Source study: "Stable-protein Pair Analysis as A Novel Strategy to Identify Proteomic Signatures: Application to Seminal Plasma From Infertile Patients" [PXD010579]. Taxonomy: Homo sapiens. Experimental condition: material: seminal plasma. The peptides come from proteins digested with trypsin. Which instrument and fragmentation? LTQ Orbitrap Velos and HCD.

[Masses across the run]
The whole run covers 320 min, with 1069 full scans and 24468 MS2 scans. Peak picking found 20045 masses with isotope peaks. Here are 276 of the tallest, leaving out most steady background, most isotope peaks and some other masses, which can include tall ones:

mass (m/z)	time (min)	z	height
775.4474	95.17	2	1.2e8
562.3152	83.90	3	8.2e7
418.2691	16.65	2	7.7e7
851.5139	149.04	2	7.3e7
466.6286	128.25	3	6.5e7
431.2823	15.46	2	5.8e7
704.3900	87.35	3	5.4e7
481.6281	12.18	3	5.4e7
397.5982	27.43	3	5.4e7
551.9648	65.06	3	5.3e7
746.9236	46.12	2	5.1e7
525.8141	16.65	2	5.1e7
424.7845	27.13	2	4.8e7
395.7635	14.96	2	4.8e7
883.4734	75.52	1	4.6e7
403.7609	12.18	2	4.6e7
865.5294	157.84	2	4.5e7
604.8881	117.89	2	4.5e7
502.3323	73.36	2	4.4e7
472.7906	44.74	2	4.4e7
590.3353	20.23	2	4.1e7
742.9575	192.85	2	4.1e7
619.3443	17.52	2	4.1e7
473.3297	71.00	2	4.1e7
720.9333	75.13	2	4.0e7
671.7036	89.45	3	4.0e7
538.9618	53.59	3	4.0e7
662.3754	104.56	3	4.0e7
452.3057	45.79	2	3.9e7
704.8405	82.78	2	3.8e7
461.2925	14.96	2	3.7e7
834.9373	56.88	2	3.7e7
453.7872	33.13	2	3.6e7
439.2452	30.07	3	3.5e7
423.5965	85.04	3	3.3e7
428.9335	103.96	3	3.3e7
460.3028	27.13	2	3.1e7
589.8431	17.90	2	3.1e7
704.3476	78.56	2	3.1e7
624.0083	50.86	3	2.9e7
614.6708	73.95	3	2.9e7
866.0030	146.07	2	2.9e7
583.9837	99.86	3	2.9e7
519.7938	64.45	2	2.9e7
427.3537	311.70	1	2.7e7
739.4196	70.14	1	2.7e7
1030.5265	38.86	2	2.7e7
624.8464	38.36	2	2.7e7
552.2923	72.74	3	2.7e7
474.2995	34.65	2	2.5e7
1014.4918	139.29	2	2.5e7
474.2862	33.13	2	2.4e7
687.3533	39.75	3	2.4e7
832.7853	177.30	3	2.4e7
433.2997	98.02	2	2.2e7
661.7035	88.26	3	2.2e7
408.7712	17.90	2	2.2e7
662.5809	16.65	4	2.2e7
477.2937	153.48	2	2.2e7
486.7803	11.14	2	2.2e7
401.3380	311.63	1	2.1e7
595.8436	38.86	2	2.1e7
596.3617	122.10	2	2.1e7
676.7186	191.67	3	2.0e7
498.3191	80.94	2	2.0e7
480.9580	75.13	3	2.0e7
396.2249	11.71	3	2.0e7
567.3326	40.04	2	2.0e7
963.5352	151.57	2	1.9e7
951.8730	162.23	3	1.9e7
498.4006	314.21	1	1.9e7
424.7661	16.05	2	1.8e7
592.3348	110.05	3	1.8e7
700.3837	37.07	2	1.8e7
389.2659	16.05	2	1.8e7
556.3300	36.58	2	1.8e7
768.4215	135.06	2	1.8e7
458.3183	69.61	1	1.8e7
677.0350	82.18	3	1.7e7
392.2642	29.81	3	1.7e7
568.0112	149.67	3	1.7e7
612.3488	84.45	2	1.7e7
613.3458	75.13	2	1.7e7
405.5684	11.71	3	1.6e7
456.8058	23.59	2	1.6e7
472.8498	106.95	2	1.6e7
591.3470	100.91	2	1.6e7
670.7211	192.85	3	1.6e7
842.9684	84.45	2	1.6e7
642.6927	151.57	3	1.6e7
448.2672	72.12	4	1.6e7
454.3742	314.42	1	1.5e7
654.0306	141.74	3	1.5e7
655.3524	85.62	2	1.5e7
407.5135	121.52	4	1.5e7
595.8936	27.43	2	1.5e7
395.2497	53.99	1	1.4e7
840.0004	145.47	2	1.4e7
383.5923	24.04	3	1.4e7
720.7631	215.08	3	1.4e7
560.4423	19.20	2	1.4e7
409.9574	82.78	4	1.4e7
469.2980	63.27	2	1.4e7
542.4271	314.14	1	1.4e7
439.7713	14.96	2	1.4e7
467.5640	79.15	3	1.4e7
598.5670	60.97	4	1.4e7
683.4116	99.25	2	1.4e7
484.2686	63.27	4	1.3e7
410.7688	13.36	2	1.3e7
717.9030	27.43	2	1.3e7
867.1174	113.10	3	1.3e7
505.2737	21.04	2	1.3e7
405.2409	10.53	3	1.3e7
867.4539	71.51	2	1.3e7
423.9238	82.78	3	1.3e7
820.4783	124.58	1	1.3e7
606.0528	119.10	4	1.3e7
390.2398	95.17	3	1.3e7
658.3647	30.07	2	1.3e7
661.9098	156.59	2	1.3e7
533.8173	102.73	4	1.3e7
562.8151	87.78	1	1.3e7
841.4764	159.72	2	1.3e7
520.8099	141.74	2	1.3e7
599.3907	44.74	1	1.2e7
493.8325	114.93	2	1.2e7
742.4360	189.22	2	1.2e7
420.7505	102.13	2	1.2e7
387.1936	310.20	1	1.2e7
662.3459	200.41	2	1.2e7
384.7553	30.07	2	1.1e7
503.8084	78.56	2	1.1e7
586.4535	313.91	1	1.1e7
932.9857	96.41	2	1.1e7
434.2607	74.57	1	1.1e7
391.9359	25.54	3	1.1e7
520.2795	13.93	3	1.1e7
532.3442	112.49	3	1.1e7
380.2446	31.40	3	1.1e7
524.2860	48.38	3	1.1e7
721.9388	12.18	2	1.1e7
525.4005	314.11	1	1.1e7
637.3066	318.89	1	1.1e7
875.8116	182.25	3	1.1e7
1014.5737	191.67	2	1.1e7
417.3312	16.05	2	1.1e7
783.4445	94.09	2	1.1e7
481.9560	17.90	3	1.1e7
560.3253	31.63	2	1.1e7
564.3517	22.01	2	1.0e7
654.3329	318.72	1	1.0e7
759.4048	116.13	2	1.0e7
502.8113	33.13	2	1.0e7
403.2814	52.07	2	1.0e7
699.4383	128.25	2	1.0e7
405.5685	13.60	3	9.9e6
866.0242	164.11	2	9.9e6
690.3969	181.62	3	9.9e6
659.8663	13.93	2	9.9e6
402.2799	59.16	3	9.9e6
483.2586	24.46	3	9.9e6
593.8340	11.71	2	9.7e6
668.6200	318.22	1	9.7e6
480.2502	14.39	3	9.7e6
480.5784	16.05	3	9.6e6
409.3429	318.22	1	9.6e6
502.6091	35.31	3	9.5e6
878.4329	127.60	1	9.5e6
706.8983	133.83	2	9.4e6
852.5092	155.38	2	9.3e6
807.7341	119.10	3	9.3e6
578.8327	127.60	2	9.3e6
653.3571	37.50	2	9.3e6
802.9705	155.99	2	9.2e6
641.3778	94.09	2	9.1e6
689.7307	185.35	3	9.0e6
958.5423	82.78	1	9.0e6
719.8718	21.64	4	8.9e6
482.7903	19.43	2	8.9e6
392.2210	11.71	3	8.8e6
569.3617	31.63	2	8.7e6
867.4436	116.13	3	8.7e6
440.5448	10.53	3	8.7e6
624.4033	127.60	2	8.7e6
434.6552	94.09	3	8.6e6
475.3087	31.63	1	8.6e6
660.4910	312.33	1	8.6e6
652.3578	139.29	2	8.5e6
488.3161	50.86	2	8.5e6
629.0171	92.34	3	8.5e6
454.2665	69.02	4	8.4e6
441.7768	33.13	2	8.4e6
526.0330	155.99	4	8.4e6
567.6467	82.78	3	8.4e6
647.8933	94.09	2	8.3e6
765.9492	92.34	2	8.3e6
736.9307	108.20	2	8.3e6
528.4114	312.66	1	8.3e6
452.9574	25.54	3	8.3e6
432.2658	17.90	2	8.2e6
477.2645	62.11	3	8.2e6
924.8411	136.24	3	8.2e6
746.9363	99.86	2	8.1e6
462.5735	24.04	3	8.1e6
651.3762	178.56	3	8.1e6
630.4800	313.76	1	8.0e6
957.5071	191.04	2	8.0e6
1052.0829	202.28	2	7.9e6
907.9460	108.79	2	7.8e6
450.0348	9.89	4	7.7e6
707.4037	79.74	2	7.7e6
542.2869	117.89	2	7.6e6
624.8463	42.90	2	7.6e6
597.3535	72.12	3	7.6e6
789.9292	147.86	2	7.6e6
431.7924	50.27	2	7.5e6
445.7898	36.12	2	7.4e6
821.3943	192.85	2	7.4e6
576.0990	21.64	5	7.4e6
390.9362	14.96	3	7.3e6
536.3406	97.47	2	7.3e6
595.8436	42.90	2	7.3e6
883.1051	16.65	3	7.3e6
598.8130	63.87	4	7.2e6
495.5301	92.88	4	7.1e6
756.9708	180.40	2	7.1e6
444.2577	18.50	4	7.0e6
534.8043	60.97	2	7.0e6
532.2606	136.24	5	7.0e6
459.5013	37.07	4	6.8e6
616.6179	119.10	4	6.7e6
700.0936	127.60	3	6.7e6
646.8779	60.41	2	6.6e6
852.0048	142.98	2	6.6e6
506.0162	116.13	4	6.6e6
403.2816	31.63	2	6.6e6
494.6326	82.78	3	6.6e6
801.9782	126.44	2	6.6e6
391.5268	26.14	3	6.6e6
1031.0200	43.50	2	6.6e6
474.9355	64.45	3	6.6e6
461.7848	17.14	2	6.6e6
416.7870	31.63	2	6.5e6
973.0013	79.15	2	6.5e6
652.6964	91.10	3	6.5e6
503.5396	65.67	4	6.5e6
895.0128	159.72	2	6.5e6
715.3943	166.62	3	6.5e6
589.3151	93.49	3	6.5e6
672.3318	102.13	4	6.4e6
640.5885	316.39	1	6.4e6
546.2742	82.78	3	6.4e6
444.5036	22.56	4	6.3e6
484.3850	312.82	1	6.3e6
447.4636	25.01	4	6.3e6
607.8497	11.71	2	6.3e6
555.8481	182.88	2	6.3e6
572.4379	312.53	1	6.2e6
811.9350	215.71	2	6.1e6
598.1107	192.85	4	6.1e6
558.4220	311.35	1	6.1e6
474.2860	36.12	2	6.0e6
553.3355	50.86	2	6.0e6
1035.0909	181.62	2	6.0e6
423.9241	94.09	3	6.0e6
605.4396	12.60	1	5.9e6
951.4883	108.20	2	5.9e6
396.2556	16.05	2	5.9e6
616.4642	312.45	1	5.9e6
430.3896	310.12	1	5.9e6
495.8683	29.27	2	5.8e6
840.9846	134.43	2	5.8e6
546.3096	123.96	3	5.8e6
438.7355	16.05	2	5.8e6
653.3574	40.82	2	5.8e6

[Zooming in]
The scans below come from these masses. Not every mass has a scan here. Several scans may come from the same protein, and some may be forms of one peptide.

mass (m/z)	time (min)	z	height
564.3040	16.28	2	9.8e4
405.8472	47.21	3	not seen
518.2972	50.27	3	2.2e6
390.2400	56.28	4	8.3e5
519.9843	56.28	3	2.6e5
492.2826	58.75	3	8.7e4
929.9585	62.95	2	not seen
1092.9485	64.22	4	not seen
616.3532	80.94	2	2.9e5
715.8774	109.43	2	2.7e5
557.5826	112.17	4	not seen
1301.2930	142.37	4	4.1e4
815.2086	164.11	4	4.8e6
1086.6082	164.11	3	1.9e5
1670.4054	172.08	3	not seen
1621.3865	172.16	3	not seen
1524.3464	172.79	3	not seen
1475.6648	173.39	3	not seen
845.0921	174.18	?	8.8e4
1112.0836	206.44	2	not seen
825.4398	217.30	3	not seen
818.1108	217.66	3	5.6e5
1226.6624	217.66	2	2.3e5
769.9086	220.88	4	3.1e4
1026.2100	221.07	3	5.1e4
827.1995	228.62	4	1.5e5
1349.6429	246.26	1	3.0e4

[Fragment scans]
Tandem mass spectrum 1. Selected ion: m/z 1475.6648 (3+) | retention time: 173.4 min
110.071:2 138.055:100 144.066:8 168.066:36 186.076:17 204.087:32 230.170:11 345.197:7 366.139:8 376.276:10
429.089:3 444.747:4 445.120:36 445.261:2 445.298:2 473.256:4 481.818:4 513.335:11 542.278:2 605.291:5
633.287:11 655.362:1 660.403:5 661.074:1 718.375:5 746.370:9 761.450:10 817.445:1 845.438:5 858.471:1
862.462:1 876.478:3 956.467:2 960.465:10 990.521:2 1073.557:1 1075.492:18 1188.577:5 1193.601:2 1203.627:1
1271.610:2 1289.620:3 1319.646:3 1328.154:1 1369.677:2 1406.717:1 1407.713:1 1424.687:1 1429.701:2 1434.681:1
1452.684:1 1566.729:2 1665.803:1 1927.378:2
Sequences that fit: {"[+229.1629]-DQC[+57.0215]IVDDITYNVNDTFHK[+229.1629] with an N-glycan of about 1769 Da, composition not settled, taking the precursor as the M+1 isotope peak": "fairly confident"}
Identified fragments:
376.276 y1
513.335 y2
660.403 y3
761.450 y4
876.478 y5
990.521 y6
1203.627 y8
345.197 b1
473.256 b2
633.287 b3
746.370 b4
845.438 b5
960.465 b6
1075.492 b7
1188.577 b8
1289.620 b9
1452.684 b10
1566.729 b11
1665.803 b12
858.471 y5-H2O
1271.610 b9-H2O
1434.681 b10-H2O
445.261 a2
605.291 a3
718.375 a4
817.445 a5
1424.687 a10
138.055 HexNAc fragment
144.066 HexNAc fragment
168.066 HexNAc-2H2O
186.076 HexNAc-H2O
204.087 HexNAc
366.139 HexHexNAc
1328.154 Y0++
1429.701 Y1++
110.071 immonium H
230.170 tag ion

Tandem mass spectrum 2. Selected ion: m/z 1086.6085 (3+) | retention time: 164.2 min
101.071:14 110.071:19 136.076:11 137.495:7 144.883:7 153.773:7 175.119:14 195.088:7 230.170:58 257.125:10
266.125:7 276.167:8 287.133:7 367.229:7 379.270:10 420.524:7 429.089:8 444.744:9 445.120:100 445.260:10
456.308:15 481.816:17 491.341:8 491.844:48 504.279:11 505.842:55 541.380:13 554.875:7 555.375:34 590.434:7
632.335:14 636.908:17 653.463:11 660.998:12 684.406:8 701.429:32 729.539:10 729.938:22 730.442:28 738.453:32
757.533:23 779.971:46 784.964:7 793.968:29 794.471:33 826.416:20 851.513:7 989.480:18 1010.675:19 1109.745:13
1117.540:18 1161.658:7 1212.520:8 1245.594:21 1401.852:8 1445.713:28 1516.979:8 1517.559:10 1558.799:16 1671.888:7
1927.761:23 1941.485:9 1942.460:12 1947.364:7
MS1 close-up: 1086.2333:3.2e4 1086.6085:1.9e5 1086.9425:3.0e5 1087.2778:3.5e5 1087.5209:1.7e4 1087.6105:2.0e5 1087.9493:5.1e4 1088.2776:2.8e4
Sequences that fit: {"[+229.1629]-GLK[+229.1629]PGVVYEGQLISIQQYGHQEVTR": "confident"}
Identified fragments:
175.119 y1
276.167 y2
504.279 y4
632.335 y5
826.416 y7
989.480 y8
1117.540 y9
1245.594 y10
1445.713 y12
1558.799 y13
1671.888 y14
757.533 b3
379.270 b3++
456.308 b5++
1010.675 b6
505.842 b6++
1109.745 b7
555.375 b7++
636.908 b8++
1401.852 b9
701.429 b9++
729.938 b10++
793.968 b11++
784.964 b11-H2O++
729.539 a3
195.088 internal-GH
257.125 internal-QQ
266.125 internal-HQ
101.071 immonium Q
110.071 immonium H
136.076 immonium Y
230.170 tag ion
730.442 b10++ isotope
794.471 b11++ isotope

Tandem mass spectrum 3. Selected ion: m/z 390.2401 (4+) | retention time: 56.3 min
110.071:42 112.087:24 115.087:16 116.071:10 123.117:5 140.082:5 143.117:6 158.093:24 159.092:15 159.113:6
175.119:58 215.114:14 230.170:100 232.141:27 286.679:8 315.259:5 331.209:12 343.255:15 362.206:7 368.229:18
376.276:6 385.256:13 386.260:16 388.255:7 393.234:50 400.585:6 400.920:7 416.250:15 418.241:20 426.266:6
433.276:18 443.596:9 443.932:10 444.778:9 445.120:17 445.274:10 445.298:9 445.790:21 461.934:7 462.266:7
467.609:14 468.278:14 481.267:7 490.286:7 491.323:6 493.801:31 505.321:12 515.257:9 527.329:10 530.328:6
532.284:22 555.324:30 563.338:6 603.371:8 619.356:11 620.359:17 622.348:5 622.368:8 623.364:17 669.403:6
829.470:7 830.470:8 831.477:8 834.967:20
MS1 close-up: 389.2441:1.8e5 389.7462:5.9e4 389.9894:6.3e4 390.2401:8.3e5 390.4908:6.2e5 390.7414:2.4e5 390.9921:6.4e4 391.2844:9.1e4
Sequences that fit: {"[+229.1629]-WRPK[+229.1629]NSVGR": "confident"}
Identified fragments:
175.119 y1
232.141 y2
331.209 y3
418.241 y4
532.284 y5
445.274 y6++
493.801 y7++
416.250 b1
286.679 b2++
669.403 b3
158.093 y1-NH3
215.114 y2-NH3
515.257 y5-NH3
563.338 y8-NH3++
555.324 b2-NH3
505.321 b4-NH3++
388.255 a1
112.087 immonium R-NH3
159.092 immonium W
230.170 tag ion

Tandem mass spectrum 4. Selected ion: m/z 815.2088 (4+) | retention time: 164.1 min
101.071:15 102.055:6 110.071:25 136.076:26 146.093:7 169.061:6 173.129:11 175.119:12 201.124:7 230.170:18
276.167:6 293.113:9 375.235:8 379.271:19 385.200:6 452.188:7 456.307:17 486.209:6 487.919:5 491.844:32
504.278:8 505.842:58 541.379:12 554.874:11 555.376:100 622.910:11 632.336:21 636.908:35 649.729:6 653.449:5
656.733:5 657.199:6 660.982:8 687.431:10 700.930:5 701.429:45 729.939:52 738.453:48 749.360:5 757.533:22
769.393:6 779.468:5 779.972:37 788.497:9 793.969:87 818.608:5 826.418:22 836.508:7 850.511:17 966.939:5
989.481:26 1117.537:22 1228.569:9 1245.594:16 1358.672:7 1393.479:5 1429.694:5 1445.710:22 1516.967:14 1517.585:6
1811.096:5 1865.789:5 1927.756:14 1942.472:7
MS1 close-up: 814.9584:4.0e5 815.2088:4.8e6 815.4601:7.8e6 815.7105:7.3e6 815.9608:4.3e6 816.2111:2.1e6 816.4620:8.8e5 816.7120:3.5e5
Same neutral mass as scan 2, in a different charge state and at about the same time. The peaks in common include that scan's y2, y4, y5, y7, y8, y9, y10 and y12.
Sequences that fit: {"[+229.1629]-GLK[+229.1629]PGVVYEGQLISIQQYGHQEVTR": "confident"}
Identified fragments:
175.119 y1
276.167 y2
375.235 y3
504.278 y4
632.336 y5
769.393 y6
385.200 y6++
826.418 y7
989.481 y8
1117.537 y9
1245.594 y10
1358.672 y11
1445.710 y12
757.533 b3
379.271 b3++
456.307 b5++
505.842 b6++
555.376 b7++
636.908 b8++
701.429 b9++
729.939 b10++
793.969 b11++
850.511 b12++
1228.569 y10-NH3
173.129 internal-IS-CO
201.124 internal-IS
293.113 internal-YE
452.188 internal-GHQE
486.209 internal-QYGH
101.071 immonium Q
102.055 immonium E
110.071 immonium H
136.076 immonium Y
230.170 tag ion

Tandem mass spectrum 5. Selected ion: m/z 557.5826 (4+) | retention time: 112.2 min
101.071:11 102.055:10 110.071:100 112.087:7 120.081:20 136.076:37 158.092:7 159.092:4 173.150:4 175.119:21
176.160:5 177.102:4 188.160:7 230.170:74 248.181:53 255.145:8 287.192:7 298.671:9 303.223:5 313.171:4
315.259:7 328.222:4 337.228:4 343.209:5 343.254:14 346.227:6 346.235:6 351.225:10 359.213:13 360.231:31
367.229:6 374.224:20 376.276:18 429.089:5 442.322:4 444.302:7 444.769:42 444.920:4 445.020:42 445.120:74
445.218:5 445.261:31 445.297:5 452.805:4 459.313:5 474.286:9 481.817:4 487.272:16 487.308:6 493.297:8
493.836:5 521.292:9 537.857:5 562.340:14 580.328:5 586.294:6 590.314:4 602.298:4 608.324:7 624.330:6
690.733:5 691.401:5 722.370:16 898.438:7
Sequences that fit: {"[+229.1629]-IGFK[+229.1629]LGVRPSQGGEAPR": "fairly confident"}
Identified fragments:
175.119 y1
343.209 y3
586.294 y6
898.438 y9
343.254 b1
452.805 b4++
537.857 b6++
158.092 y1-NH3
255.145 y2-NH3
315.259 a1
101.071 immonium Q
102.055 immonium E
112.087 immonium R-NH3
120.081 immonium F
230.170 tag ion

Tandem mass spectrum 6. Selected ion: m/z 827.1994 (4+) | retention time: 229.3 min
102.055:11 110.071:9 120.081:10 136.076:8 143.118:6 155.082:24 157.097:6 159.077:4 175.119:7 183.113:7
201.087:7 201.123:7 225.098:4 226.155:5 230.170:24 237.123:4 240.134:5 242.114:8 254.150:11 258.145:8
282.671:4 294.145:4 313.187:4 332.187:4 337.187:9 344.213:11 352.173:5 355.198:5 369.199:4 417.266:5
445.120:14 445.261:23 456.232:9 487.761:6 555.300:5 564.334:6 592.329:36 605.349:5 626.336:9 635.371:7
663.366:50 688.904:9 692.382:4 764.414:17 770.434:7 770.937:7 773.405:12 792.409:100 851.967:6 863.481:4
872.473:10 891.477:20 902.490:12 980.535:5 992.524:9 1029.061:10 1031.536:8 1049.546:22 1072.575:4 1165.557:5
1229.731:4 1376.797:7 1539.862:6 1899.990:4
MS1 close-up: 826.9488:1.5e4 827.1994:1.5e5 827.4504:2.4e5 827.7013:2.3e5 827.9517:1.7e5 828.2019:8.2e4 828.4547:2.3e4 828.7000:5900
Sequences that fit: {"[+229.1629]-NTFAEVTGLSPGVTYYFK[+229.1629]VFAVSHGR": "confident"}
Identified fragments:
175.119 y1
369.199 y3
456.232 y4
555.300 y5
626.336 y6
773.405 y7
872.473 y8
1229.731 y9
1376.797 y10
688.904 y10++
1539.862 y11
770.434 y11++
851.967 y12++
902.490 y13++
980.535 y15++
1029.061 y16++
1072.575 y17++
344.213 b1
445.261 b2
592.329 b3
663.366 b4
792.409 b5
891.477 b6
992.524 b7
1049.546 b8
352.173 y3-NH3
1031.536 b8-H2O
417.266 a2
564.334 a3
635.371 a4
764.414 a5
863.481 a6
155.082 internal-PG
157.097 internal-GV
159.077 internal-TG
183.113 internal-VT-H2O
201.087 internal-AE
201.123 internal-VT
225.098 internal-SH
240.134 internal-VTG-H2O
242.114 internal-SPG
254.150 internal-PGV
258.145 internal-VTG
355.198 internal-GLSP
102.055 immonium E
110.071 immonium H
120.081 immonium F
136.076 immonium Y
230.170 tag ion
770.937 y11++ isotope

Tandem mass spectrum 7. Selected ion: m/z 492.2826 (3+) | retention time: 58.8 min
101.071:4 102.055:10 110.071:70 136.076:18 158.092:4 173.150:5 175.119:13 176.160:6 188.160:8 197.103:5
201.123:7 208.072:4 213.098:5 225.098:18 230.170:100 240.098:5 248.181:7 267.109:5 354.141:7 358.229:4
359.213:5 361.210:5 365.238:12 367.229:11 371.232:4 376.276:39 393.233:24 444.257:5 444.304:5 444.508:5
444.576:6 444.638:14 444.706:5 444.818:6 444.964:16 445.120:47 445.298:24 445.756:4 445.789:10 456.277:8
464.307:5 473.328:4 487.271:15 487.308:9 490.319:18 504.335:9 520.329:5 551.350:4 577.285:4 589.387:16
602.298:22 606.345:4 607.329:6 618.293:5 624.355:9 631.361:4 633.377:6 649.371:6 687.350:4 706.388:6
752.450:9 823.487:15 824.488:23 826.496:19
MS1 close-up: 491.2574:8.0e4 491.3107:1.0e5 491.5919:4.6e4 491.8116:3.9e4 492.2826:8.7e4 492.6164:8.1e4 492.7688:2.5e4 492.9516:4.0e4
Sequences that fit: {"[+229.1629]-SRPQAPITGYR": "tentative"}
Identified fragments:
175.119 y1
706.388 y6
158.092 y1-NH3
456.277 b2-NH3
101.071 immonium Q
136.076 immonium Y
230.170 tag ion

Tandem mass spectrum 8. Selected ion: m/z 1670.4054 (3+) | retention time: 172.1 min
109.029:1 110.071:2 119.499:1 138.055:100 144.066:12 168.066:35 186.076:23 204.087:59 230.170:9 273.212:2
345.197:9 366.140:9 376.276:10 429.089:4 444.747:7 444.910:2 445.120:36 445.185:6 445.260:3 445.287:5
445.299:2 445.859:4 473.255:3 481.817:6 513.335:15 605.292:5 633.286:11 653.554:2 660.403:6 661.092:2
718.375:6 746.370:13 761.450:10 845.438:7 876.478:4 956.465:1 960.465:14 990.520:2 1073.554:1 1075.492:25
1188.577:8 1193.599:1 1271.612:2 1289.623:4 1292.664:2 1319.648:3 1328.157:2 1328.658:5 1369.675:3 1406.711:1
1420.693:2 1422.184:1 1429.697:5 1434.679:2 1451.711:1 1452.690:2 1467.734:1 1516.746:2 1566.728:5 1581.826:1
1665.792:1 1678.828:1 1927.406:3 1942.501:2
Sequences that fit: {"[+229.1629]-DQC[+57.0215]IVDDITYNVNDTFHK[+229.1629] plus an N-glycan near 2353 Da; its composition is open, taking the precursor as the M+1 isotope peak": "fairly confident"}
Identified fragments:
376.276 y1
513.335 y2
660.403 y3
761.450 y4
876.478 y5
990.520 y6
1467.734 y10
345.197 b1
473.255 b2
633.286 b3
746.370 b4
845.438 b5
960.465 b6
1075.492 b7
1188.577 b8
1289.623 b9
1452.690 b10
1566.728 b11
1665.792 b12
1678.828 y12-NH3
1271.612 b9-H2O
1434.679 b10-H2O
445.260 a2
605.292 a3
718.375 a4
138.055 HexNAc fragment
144.066 HexNAc fragment
168.066 HexNAc-2H2O
186.076 HexNAc-H2O
204.087 HexNAc
366.140 HexHexNAc
1328.157 Y0++
1429.697 Y1++
110.071 immonium H
230.170 tag ion
1328.658 Y0++ isotope

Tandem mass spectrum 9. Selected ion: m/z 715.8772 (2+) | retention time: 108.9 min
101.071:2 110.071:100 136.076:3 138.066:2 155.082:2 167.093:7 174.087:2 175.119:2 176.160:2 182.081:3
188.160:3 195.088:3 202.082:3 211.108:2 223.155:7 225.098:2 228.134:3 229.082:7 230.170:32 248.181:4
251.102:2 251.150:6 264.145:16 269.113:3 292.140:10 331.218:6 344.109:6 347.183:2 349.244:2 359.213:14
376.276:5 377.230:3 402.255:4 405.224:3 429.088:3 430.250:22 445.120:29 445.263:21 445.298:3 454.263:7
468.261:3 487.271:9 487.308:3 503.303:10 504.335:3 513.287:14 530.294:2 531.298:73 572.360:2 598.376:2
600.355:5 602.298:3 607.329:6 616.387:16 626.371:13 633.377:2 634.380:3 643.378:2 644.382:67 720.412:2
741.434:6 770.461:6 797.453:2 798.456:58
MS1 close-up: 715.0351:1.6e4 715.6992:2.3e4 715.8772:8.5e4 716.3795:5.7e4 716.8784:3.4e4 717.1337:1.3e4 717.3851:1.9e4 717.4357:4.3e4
Sequences that fit: {"[+229.1629]-EATIPGHLNSY": "confident"}
Identified fragments:
182.081 y1
269.113 y2
359.213 b1
430.250 b2
531.298 b3
644.382 b4
741.434 b5
798.456 b6
468.261 b7++
251.102 y2-H2O
513.287 b3-H2O
626.371 b4-H2O
331.218 a1
402.255 a2
503.303 a3
616.387 a4
770.461 a6
155.082 internal-PG
167.093 internal-GH-CO
174.087 internal-NS-CO
195.088 internal-GH
202.082 internal-NS
223.155 internal-HL-CO
228.134 internal-LN
251.150 internal-HL
292.140 internal-PGH
405.224 internal-IPGH
110.071 immonium H
136.076 immonium Y
230.170 tag ion

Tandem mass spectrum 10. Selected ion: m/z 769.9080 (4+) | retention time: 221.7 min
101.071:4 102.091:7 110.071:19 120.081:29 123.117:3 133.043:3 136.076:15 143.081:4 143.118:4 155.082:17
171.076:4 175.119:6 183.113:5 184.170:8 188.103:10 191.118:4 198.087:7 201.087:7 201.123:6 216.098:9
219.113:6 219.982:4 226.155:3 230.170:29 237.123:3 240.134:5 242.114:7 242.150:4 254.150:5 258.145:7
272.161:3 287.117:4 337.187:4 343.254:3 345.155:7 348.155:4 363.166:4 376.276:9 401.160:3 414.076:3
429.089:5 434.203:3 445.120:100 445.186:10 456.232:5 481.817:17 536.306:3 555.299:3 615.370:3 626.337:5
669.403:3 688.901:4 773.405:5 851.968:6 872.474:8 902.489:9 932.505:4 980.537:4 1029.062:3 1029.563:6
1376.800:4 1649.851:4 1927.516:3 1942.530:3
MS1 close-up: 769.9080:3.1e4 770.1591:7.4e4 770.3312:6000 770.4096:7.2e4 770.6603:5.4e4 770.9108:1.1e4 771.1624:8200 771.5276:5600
Compared with scan 6, this peptide measures about 229.17 Da lighter. Shared peaks include that scan's y7, y8, y10, y10++, y12++, y13++, y15++ and y16++. Moved by the same mass: that scan's b2 to 216.098, b3 to 363.166, b4 to 434.203.
Sequences that fit: {"NTFAEVTGLSPGVTYYFK[+229.1629]VFAVSHGR": "confident"}
Identified fragments:
175.119 y1
456.232 y4
555.299 y5
626.337 y6
773.405 y7
872.474 y8
615.370 y9++
1376.800 y10
688.901 y10++
851.968 y12++
902.489 y13++
980.537 y15++
1029.062 y16++
216.098 b2
363.166 b3
434.203 b4
198.087 b2-H2O
345.155 b3-H2O
188.103 a2
240.134 internal-VTG-H2O
242.114 internal-SPG
254.150 internal-PGV
258.145 internal-VTG
272.161 internal-TGL
348.155 internal-FAE
110.071 immonium H
120.081 immonium F
136.076 immonium Y
230.170 tag ion
1029.563 y16++ isotope

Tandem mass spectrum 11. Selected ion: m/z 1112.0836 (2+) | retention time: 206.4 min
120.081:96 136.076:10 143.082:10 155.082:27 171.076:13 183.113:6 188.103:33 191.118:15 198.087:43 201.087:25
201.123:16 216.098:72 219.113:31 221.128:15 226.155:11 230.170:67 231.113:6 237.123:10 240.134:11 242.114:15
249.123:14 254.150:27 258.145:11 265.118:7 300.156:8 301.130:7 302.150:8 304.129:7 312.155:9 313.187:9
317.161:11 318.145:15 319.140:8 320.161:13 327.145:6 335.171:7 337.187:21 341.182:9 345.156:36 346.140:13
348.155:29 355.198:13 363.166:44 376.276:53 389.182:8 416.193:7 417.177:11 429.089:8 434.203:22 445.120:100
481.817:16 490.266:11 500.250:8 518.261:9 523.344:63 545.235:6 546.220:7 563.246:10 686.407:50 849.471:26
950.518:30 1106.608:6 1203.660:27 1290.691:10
Relative to scan 10, this peptide measures about 853.45 Da lighter. The peaks in common include scan 10's b2, b3 and b4. Moved by the same mass: that scan's y10 to 523.344 (y2 here).
Sequences that fit: {"NTFAEVTGLSPGVTYYFK[+229.1629]": "confident"}
Identified fragments:
376.276 y1
523.344 y2
686.407 y3
849.471 y4
950.518 y5
1106.608 y7
1203.660 y8
1290.691 y9
216.098 b2
363.166 b3
434.203 b4
563.246 b5
198.087 b2-H2O
345.156 b3-H2O
346.140 b3-NH3
416.193 b4-H2O
417.177 b4-NH3
545.235 b5-H2O
546.220 b5-NH3
188.103 a2
335.171 a3
155.082 internal-PG
183.113 internal-VT-H2O
191.118 internal-FA-CO
201.087 internal-AE
201.123 internal-VT
219.113 internal-FA
221.128 internal-TF-CO
231.113 internal-TF-H2O
237.123 internal-TY-CO
240.134 internal-VTG-H2O
242.114 internal-SPG
249.123 internal-TF
254.150 internal-PGV
258.145 internal-VTG
265.118 internal-TY
300.156 internal-AEV
302.150 internal-TFA-H2O
320.161 internal-TFA
341.182 internal-SPGV
348.155 internal-FAE
355.198 internal-GLSP
518.261 internal-PGVTY
120.081 immonium F
136.076 immonium Y
230.170 tag ion

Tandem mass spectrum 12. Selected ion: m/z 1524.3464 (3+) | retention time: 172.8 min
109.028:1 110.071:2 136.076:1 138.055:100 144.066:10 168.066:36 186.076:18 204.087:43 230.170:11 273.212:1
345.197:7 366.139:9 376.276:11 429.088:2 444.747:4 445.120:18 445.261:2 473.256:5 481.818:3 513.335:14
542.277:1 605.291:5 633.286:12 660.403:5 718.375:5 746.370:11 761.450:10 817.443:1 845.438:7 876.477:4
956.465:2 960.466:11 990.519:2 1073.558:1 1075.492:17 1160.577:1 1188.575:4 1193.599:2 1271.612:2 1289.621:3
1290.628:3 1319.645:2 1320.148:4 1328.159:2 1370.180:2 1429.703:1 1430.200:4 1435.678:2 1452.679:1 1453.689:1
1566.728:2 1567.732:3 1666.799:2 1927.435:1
Sequences that fit: {"[+229.1629]-DQC[+57.0215]IVDDITYNVNDTFHK[+229.1629] with an N-glycan of about 1915 Da, composition not settled, taking the precursor as the M+1 isotope peak": "fairly confident"}
Identified fragments:
376.276 y1
513.335 y2
660.403 y3
761.450 y4
876.477 y5
990.519 y6
345.197 b1
473.256 b2
633.286 b3
746.370 b4
845.438 b5
960.466 b6
1075.492 b7
1188.575 b8
1289.621 b9
1452.679 b10
1566.728 b11
1271.612 b9-H2O
445.261 a2
605.291 a3
718.375 a4
817.443 a5
1160.577 a8
138.055 HexNAc fragment
144.066 HexNAc fragment
168.066 HexNAc-2H2O
186.076 HexNAc-H2O
204.087 HexNAc
366.139 HexHexNAc
1328.159 Y0++
1429.703 Y1++
110.071 immonium H
136.076 immonium Y
230.170 tag ion
1290.628 b9 isotope
1430.200 Y1++ isotope
1453.689 b10 isotope
1567.732 b11 isotope

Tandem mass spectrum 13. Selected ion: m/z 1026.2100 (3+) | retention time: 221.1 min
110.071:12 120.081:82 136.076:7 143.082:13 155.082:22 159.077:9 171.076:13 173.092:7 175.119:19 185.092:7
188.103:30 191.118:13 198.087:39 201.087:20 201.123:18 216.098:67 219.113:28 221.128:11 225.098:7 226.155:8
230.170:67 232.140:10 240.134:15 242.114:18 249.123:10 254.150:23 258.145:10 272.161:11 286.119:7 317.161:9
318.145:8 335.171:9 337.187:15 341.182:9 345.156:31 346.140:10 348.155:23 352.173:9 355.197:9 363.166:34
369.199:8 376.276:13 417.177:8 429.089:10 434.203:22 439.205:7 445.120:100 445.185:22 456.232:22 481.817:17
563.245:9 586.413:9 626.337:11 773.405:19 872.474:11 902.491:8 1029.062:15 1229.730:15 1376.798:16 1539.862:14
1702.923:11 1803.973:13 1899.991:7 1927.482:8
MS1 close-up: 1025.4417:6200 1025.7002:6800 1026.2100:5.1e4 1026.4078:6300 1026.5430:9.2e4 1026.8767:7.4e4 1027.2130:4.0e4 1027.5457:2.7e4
Same neutral mass as scan 10, in a different charge state. The peaks in common include scan 10's y1, y4, y6, y7, y8, y10, y13++ and y16++.
Sequences that fit: {"NTFAEVTGLSPGVTYYFK[+229.1629]VFAVSHGR": "confident"}
Identified fragments:
175.119 y1
232.140 y2
369.199 y3
456.232 y4
626.337 y6
773.405 y7
872.474 y8
1229.730 y9
1376.798 y10
1539.862 y11
1702.923 y12
1803.973 y13
902.491 y13++
1029.062 y16++
216.098 b2
363.166 b3
434.203 b4
563.245 b5
352.173 y3-NH3
439.205 y4-NH3
198.087 b2-H2O
345.156 b3-H2O
346.140 b3-NH3
417.177 b4-NH3
188.103 a2
335.171 a3
155.082 internal-PG
159.077 internal-TG
173.092 internal-AE-CO
185.092 internal-SP
191.118 internal-FA-CO
201.087 internal-AE
201.123 internal-VT
219.113 internal-FA
221.128 internal-TF-CO
225.098 internal-SH
240.134 internal-VTG-H2O
242.114 internal-SPG
249.123 internal-TF
254.150 internal-PGV
258.145 internal-VTG
272.161 internal-TGL
341.182 internal-SPGV
348.155 internal-FAE
355.197 internal-GLSP
110.071 immonium H
120.081 immonium F
136.076 immonium Y
230.170 tag ion

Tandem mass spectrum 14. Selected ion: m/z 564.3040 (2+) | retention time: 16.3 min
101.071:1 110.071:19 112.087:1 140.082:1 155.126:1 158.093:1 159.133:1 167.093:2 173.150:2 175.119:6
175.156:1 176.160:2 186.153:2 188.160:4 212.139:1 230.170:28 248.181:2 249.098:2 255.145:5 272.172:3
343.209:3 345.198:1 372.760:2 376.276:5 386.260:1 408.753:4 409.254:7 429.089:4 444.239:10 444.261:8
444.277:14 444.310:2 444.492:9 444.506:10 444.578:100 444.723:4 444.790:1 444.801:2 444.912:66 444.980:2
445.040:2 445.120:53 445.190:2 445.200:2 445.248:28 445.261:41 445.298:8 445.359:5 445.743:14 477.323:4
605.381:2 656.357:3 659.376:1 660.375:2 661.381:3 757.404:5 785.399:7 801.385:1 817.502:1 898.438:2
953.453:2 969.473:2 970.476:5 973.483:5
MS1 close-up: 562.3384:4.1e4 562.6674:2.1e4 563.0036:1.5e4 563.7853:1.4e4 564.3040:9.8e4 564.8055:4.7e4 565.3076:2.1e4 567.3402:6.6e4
Sequences that fit: {"[+229.1629]-PSQGGEAPR": "leaning"}
Identified fragments:
175.119 y1
272.172 y2
343.209 y3
801.385 y8
656.357 b5
785.399 b6
158.093 y1-NH3
255.145 y2-NH3
386.260 a2
757.404 a6
101.071 immonium Q
112.087 immonium R-NH3
230.170 tag ion

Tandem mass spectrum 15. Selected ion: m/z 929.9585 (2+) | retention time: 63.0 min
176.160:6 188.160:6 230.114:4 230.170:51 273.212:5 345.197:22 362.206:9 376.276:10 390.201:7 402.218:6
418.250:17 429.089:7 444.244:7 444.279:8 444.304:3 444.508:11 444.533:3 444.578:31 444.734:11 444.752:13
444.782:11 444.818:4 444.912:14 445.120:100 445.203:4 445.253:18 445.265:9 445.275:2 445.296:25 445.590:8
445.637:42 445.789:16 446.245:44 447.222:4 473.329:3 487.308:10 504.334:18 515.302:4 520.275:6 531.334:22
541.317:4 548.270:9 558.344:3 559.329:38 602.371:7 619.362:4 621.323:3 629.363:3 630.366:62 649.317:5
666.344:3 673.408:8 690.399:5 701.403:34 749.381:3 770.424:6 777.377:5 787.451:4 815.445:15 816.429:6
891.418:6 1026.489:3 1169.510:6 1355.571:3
Sequences that fit: {"[+229.1629]-C[+57.0215]GTTQNYDADQK[+229.1629]": "fairly confident"}
Identified fragments:
376.276 y1
504.334 y2
619.362 y3
690.399 y4
390.201 b1
447.222 b2
548.270 b3
649.317 b4
777.377 b5
891.418 b6
1169.510 b8
1355.571 b10
487.308 y2-NH3
362.206 a1
520.275 a3
621.323 a4
749.381 a5
230.170 tag ion

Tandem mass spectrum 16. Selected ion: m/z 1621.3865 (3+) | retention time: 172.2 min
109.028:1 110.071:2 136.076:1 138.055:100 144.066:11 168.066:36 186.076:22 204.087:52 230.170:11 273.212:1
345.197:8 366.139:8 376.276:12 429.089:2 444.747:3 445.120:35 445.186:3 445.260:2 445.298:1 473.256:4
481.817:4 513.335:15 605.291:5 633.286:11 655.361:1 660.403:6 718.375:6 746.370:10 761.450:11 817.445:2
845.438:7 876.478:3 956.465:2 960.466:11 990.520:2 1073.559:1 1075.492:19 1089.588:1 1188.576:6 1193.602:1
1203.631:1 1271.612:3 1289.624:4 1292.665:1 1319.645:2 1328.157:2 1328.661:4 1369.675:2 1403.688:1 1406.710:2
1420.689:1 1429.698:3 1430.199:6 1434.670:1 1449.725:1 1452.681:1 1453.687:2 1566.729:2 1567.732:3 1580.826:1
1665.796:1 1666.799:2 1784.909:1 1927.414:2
Sequences that fit: {"[+229.1629]-DQC[+57.0215]IVDDITYNVNDTFHK[+229.1629] plus an N-glycan near 2206 Da; its composition is open, taking the precursor as the M+1 isotope peak": "fairly confident"}
Identified fragments:
376.276 y1
513.335 y2
660.403 y3
761.450 y4
876.478 y5
990.520 y6
1089.588 y7
1203.631 y8
1580.826 y11
345.197 b1
473.256 b2
633.286 b3
746.370 b4
845.438 b5
960.466 b6
1075.492 b7
1188.576 b8
1289.624 b9
1452.681 b10
1566.729 b11
1665.796 b12
1449.725 y10-H2O
1271.612 b9-H2O
1434.670 b10-H2O
445.260 a2
605.291 a3
718.375 a4
817.445 a5
138.055 HexNAc fragment
144.066 HexNAc fragment
168.066 HexNAc-2H2O
186.076 HexNAc-H2O
204.087 HexNAc
366.139 HexHexNAc
1328.157 Y0++
1429.698 Y1++
110.071 immonium H
136.076 immonium Y
230.170 tag ion
1328.661 Y0++ isotope
1430.199 Y1++ isotope
1567.732 b11 isotope
1666.799 b12 isotope

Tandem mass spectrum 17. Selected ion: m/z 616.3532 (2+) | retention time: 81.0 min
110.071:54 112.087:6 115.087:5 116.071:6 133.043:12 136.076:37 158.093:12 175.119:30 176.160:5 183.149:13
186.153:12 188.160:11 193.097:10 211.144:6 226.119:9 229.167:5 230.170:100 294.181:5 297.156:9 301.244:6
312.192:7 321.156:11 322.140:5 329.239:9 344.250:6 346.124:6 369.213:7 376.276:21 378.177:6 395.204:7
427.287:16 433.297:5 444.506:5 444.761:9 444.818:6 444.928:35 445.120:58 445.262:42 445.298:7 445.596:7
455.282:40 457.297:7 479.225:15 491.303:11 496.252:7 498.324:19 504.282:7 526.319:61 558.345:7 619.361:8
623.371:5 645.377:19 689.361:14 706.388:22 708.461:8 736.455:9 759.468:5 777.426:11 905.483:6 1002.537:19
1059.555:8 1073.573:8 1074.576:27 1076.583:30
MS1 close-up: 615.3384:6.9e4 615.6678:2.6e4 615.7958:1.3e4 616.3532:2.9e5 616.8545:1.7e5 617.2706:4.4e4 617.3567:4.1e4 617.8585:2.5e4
Sequences that fit: {"[+229.1629]-PQAPITGYR": "confident"}
Identified fragments:
175.119 y1
395.204 y3
496.252 y4
706.388 y6
777.426 y7
905.483 y8
455.282 b2
526.319 b3
623.371 b4
736.455 b5
158.093 y1-NH3
321.156 y2-NH3
378.177 y3-NH3
479.225 y4-NH3
689.361 y6-NH3
427.287 a2
498.324 a3
708.461 a5
294.181 internal-PIT-H2O
297.156 internal-QAP
312.192 internal-PIT
322.140 internal-TGY
369.213 internal-PITG
112.087 immonium R-NH3
136.076 immonium Y
230.170 tag ion

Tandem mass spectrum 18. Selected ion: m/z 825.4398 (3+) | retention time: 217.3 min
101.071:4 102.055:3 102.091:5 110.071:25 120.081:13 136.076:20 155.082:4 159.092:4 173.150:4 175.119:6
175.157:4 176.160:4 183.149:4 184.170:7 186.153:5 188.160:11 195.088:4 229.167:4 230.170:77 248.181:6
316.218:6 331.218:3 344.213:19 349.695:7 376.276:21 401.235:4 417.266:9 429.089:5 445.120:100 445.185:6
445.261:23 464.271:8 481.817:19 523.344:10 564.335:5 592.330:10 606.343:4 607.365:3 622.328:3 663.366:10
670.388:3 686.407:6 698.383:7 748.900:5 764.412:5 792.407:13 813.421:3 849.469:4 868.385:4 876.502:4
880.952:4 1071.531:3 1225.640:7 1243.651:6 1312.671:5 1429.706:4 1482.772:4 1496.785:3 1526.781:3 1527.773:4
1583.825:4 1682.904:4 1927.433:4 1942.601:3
Sequences that fit: no reliable match

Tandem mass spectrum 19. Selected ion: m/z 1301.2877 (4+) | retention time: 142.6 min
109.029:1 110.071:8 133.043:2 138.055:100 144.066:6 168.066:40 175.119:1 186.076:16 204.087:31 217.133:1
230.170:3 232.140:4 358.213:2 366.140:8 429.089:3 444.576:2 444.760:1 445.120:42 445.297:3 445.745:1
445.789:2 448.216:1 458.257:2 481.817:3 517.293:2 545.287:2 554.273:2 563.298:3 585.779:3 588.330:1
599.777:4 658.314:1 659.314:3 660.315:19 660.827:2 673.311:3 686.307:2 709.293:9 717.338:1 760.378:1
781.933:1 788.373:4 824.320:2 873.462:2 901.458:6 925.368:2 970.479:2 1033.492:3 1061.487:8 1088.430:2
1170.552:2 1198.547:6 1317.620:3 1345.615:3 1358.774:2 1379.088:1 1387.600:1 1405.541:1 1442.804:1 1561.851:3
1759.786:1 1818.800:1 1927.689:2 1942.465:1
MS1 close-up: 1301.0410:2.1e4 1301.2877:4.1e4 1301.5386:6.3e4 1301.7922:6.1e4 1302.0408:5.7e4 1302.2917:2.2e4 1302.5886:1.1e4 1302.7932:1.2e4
Sequences that fit: no reliable match

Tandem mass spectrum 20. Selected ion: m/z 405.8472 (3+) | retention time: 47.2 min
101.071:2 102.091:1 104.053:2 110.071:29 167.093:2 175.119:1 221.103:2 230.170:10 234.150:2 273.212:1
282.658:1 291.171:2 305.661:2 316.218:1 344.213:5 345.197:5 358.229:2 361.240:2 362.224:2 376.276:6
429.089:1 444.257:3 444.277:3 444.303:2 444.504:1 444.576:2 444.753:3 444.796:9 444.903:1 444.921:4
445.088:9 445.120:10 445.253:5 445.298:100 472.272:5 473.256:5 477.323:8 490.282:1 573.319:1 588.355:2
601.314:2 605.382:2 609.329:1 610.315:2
Sequences that fit: unassigned

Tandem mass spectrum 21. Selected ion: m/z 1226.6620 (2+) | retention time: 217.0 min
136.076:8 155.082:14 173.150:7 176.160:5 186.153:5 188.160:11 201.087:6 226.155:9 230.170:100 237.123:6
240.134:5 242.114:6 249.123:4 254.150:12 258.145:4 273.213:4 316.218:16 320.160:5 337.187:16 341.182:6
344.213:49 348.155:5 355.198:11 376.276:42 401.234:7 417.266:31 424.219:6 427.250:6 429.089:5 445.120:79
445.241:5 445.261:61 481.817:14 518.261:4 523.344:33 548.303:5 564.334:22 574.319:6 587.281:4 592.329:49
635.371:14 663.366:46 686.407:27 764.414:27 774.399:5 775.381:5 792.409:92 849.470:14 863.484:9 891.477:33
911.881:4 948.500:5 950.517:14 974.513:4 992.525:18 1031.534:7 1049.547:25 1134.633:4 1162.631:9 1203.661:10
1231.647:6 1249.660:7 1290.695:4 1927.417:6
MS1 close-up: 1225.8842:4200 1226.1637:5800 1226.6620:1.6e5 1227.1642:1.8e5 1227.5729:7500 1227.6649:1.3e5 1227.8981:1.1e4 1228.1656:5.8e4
Against scan 11, the neutral mass is about 229.16 Da heavier. Recurring here: that scan's y1, y2, y3, y4, y5, y8 and y9. Moved by the same mass: scan 11's b2 to 445.261, b3 to 592.329, b4 to 663.366, b5 to 792.409.
Sequences that fit: {"[+229.1629]-NTFAEVTGLSPGVTYYFK[+229.1629]": "confident"}
Identified fragments:
376.276 y1
523.344 y2
686.407 y3
849.470 y4
950.517 y5
1203.661 y8
1290.695 y9
344.213 b1
445.261 b2
592.329 b3
663.366 b4
792.409 b5
891.477 b6
992.525 b7
1049.547 b8
1162.631 b9
1249.660 b10
427.250 b2-H2O
574.319 b3-H2O
774.399 b5-H2O
775.381 b5-NH3
974.513 b7-H2O
1031.534 b8-H2O
1231.647 b10-H2O
316.218 a1
417.266 a2
564.334 a3
635.371 a4
764.414 a5
863.484 a6
1134.633 a9
155.082 internal-PG
201.087 internal-AE
240.134 internal-VTG-H2O
242.114 internal-SPG
249.123 internal-TF
254.150 internal-PGV
258.145 internal-VTG
320.160 internal-TFA
341.182 internal-SPGV
348.155 internal-FAE
355.198 internal-GLSP
518.261 internal-PGVTY
136.076 immonium Y
230.170 tag ion

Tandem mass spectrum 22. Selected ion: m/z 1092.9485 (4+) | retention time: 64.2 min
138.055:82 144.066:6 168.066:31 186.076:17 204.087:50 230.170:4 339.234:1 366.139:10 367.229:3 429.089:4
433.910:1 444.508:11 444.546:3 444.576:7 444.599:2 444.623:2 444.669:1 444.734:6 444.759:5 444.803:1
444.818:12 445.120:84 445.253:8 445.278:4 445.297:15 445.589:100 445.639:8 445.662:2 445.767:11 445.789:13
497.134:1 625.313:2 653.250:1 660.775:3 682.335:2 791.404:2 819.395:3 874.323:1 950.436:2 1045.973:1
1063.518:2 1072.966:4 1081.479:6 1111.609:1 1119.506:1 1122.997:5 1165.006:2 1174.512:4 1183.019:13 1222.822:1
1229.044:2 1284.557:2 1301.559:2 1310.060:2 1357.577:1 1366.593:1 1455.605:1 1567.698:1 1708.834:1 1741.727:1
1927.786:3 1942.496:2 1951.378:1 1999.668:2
Sequences that fit: {"[+229.1629]-HEEGHMLNC[+57.0215]TC[+57.0215]FGQGR carrying about 2206 Da of N-glycan of unsettled composition, taking the precursor as the M+1 isotope peak": "fairly confident"}
Identified fragments:
367.229 b1
625.313 b3
682.335 b4
819.395 b5
950.436 b6
1063.518 b7
339.234 a1
791.404 a5
138.055 HexNAc fragment
144.066 HexNAc fragment
168.066 HexNAc-2H2O
186.076 HexNAc-H2O
204.087 HexNAc
366.139 HexHexNAc
1081.479 Y0++
1183.019 Y1++
1284.557 Y2++
1357.577 Y2+Fuc++
230.170 tag ion

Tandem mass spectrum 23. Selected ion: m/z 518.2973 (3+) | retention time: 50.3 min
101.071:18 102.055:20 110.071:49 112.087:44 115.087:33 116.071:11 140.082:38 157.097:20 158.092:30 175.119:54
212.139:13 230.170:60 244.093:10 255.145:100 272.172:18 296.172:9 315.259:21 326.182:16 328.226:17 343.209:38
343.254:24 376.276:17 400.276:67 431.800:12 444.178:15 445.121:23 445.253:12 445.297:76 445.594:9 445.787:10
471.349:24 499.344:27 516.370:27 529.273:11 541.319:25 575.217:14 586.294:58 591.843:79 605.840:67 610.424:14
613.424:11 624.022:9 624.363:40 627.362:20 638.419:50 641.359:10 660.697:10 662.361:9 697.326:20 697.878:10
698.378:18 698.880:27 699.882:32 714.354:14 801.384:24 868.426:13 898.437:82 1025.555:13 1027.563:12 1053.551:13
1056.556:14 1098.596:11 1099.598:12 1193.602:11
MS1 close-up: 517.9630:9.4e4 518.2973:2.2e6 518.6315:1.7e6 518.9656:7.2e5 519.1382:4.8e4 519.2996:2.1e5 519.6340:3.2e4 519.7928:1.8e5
Compared with scan 5, this peptide measures about 674.43 Da lighter. Shared peaks include scan 5's b1, y1, y3, y6 and y9.
Sequences that fit: {"[+229.1629]-LGVRPSQGGEAPR": "confident"}
Identified fragments:
175.119 y1
272.172 y2
343.209 y3
529.273 y5
586.294 y6
714.354 y7
801.384 y8
898.437 y9
343.254 b1
400.276 b2
499.344 b3
328.226 b4++
541.319 b9++
605.840 b10++
641.359 b11++
158.092 y1-NH3
255.145 y2-NH3
326.182 y3-NH3
697.326 y7-NH3
1193.602 y12-NH3
638.419 b4-NH3
315.259 a1
471.349 a3
157.097 internal-GV
244.093 internal-GGE
101.071 immonium Q
102.055 immonium E
112.087 immonium R-NH3
230.170 tag ion

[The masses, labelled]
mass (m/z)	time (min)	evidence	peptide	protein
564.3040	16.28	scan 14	[+229.1629]-PSQGGEAPR (uncertain)	FN1, if the peptide is right
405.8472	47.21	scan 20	unassigned	-
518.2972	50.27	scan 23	[+229.1629]-LGVRPSQGGEAPR	FN1
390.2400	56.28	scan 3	[+229.1629]-WRPK[+229.1629]NSVGR	FN1
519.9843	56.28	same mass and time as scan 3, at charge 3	[+229.1629]-WRPK[+229.1629]NSVGR	FN1
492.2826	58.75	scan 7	[+229.1629]-SRPQAPITGYR (only a guess)	FN1, if the peptide is right
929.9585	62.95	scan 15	[+229.1629]-C[+57.0215]GTTQNYDADQK[+229.1629]	FN1
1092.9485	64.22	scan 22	[+229.1629]-HEEGHMLNC[+57.0215]TC[+57.0215]FGQGR carrying about 2206 Da of N-glycan of unsettled composition, taking the precursor as the M+1 isotope peak	FN1
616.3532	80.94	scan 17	[+229.1629]-PQAPITGYR	FN1
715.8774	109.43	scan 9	[+229.1629]-EATIPGHLNSY	FN1
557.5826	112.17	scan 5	[+229.1629]-IGFK[+229.1629]LGVRPSQGGEAPR	FN1
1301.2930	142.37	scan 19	unassigned	-
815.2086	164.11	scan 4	[+229.1629]-GLK[+229.1629]PGVVYEGQLISIQQYGHQEVTR	FN1
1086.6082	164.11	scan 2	[+229.1629]-GLK[+229.1629]PGVVYEGQLISIQQYGHQEVTR	FN1
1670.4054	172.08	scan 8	[+229.1629]-DQC[+57.0215]IVDDITYNVNDTFHK[+229.1629] plus an N-glycan near 2353 Da; its composition is open, taking the precursor as the M+1 isotope peak	FN1
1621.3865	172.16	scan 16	[+229.1629]-DQC[+57.0215]IVDDITYNVNDTFHK[+229.1629] plus an N-glycan near 2206 Da; its composition is open, taking the precursor as the M+1 isotope peak	FN1
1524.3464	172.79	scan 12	[+229.1629]-DQC[+57.0215]IVDDITYNVNDTFHK[+229.1629] plus an N-glycan near 1915 Da; its composition is open, taking the precursor as the M+1 isotope peak	FN1
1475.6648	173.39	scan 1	[+229.1629]-DQC[+57.0215]IVDDITYNVNDTFHK[+229.1629] with an N-glycan of about 1769 Da, composition not settled, taking the precursor as the M+1 isotope peak	FN1
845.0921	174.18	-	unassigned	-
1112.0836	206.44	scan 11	NTFAEVTGLSPGVTYYFK[+229.1629]	FN1
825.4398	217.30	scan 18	unassigned	-
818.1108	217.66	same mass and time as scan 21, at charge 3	[+229.1629]-NTFAEVTGLSPGVTYYFK[+229.1629]	FN1
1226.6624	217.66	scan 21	[+229.1629]-NTFAEVTGLSPGVTYYFK[+229.1629]	FN1
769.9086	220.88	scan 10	NTFAEVTGLSPGVTYYFK[+229.1629]VFAVSHGR	FN1
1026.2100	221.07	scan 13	NTFAEVTGLSPGVTYYFK[+229.1629]VFAVSHGR	FN1
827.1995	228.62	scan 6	[+229.1629]-NTFAEVTGLSPGVTYYFK[+229.1629]VFAVSHGR	FN1
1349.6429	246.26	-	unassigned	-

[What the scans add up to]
- Scans 1, 2, 3, 4, 5, 6, 8, 9, 10, 11, 12, 13, 15, 16, 17, 21, 22 and 23: 11 peptides of Fibronectin (FN1, P02751). These scans cover residues 446-457, 516-533, 535-550, 645-653, 656-666, 670-694, 834-842, 959-984 and 1113-1129 of its 2477 residues. Scans 7 and 14 may belong here too.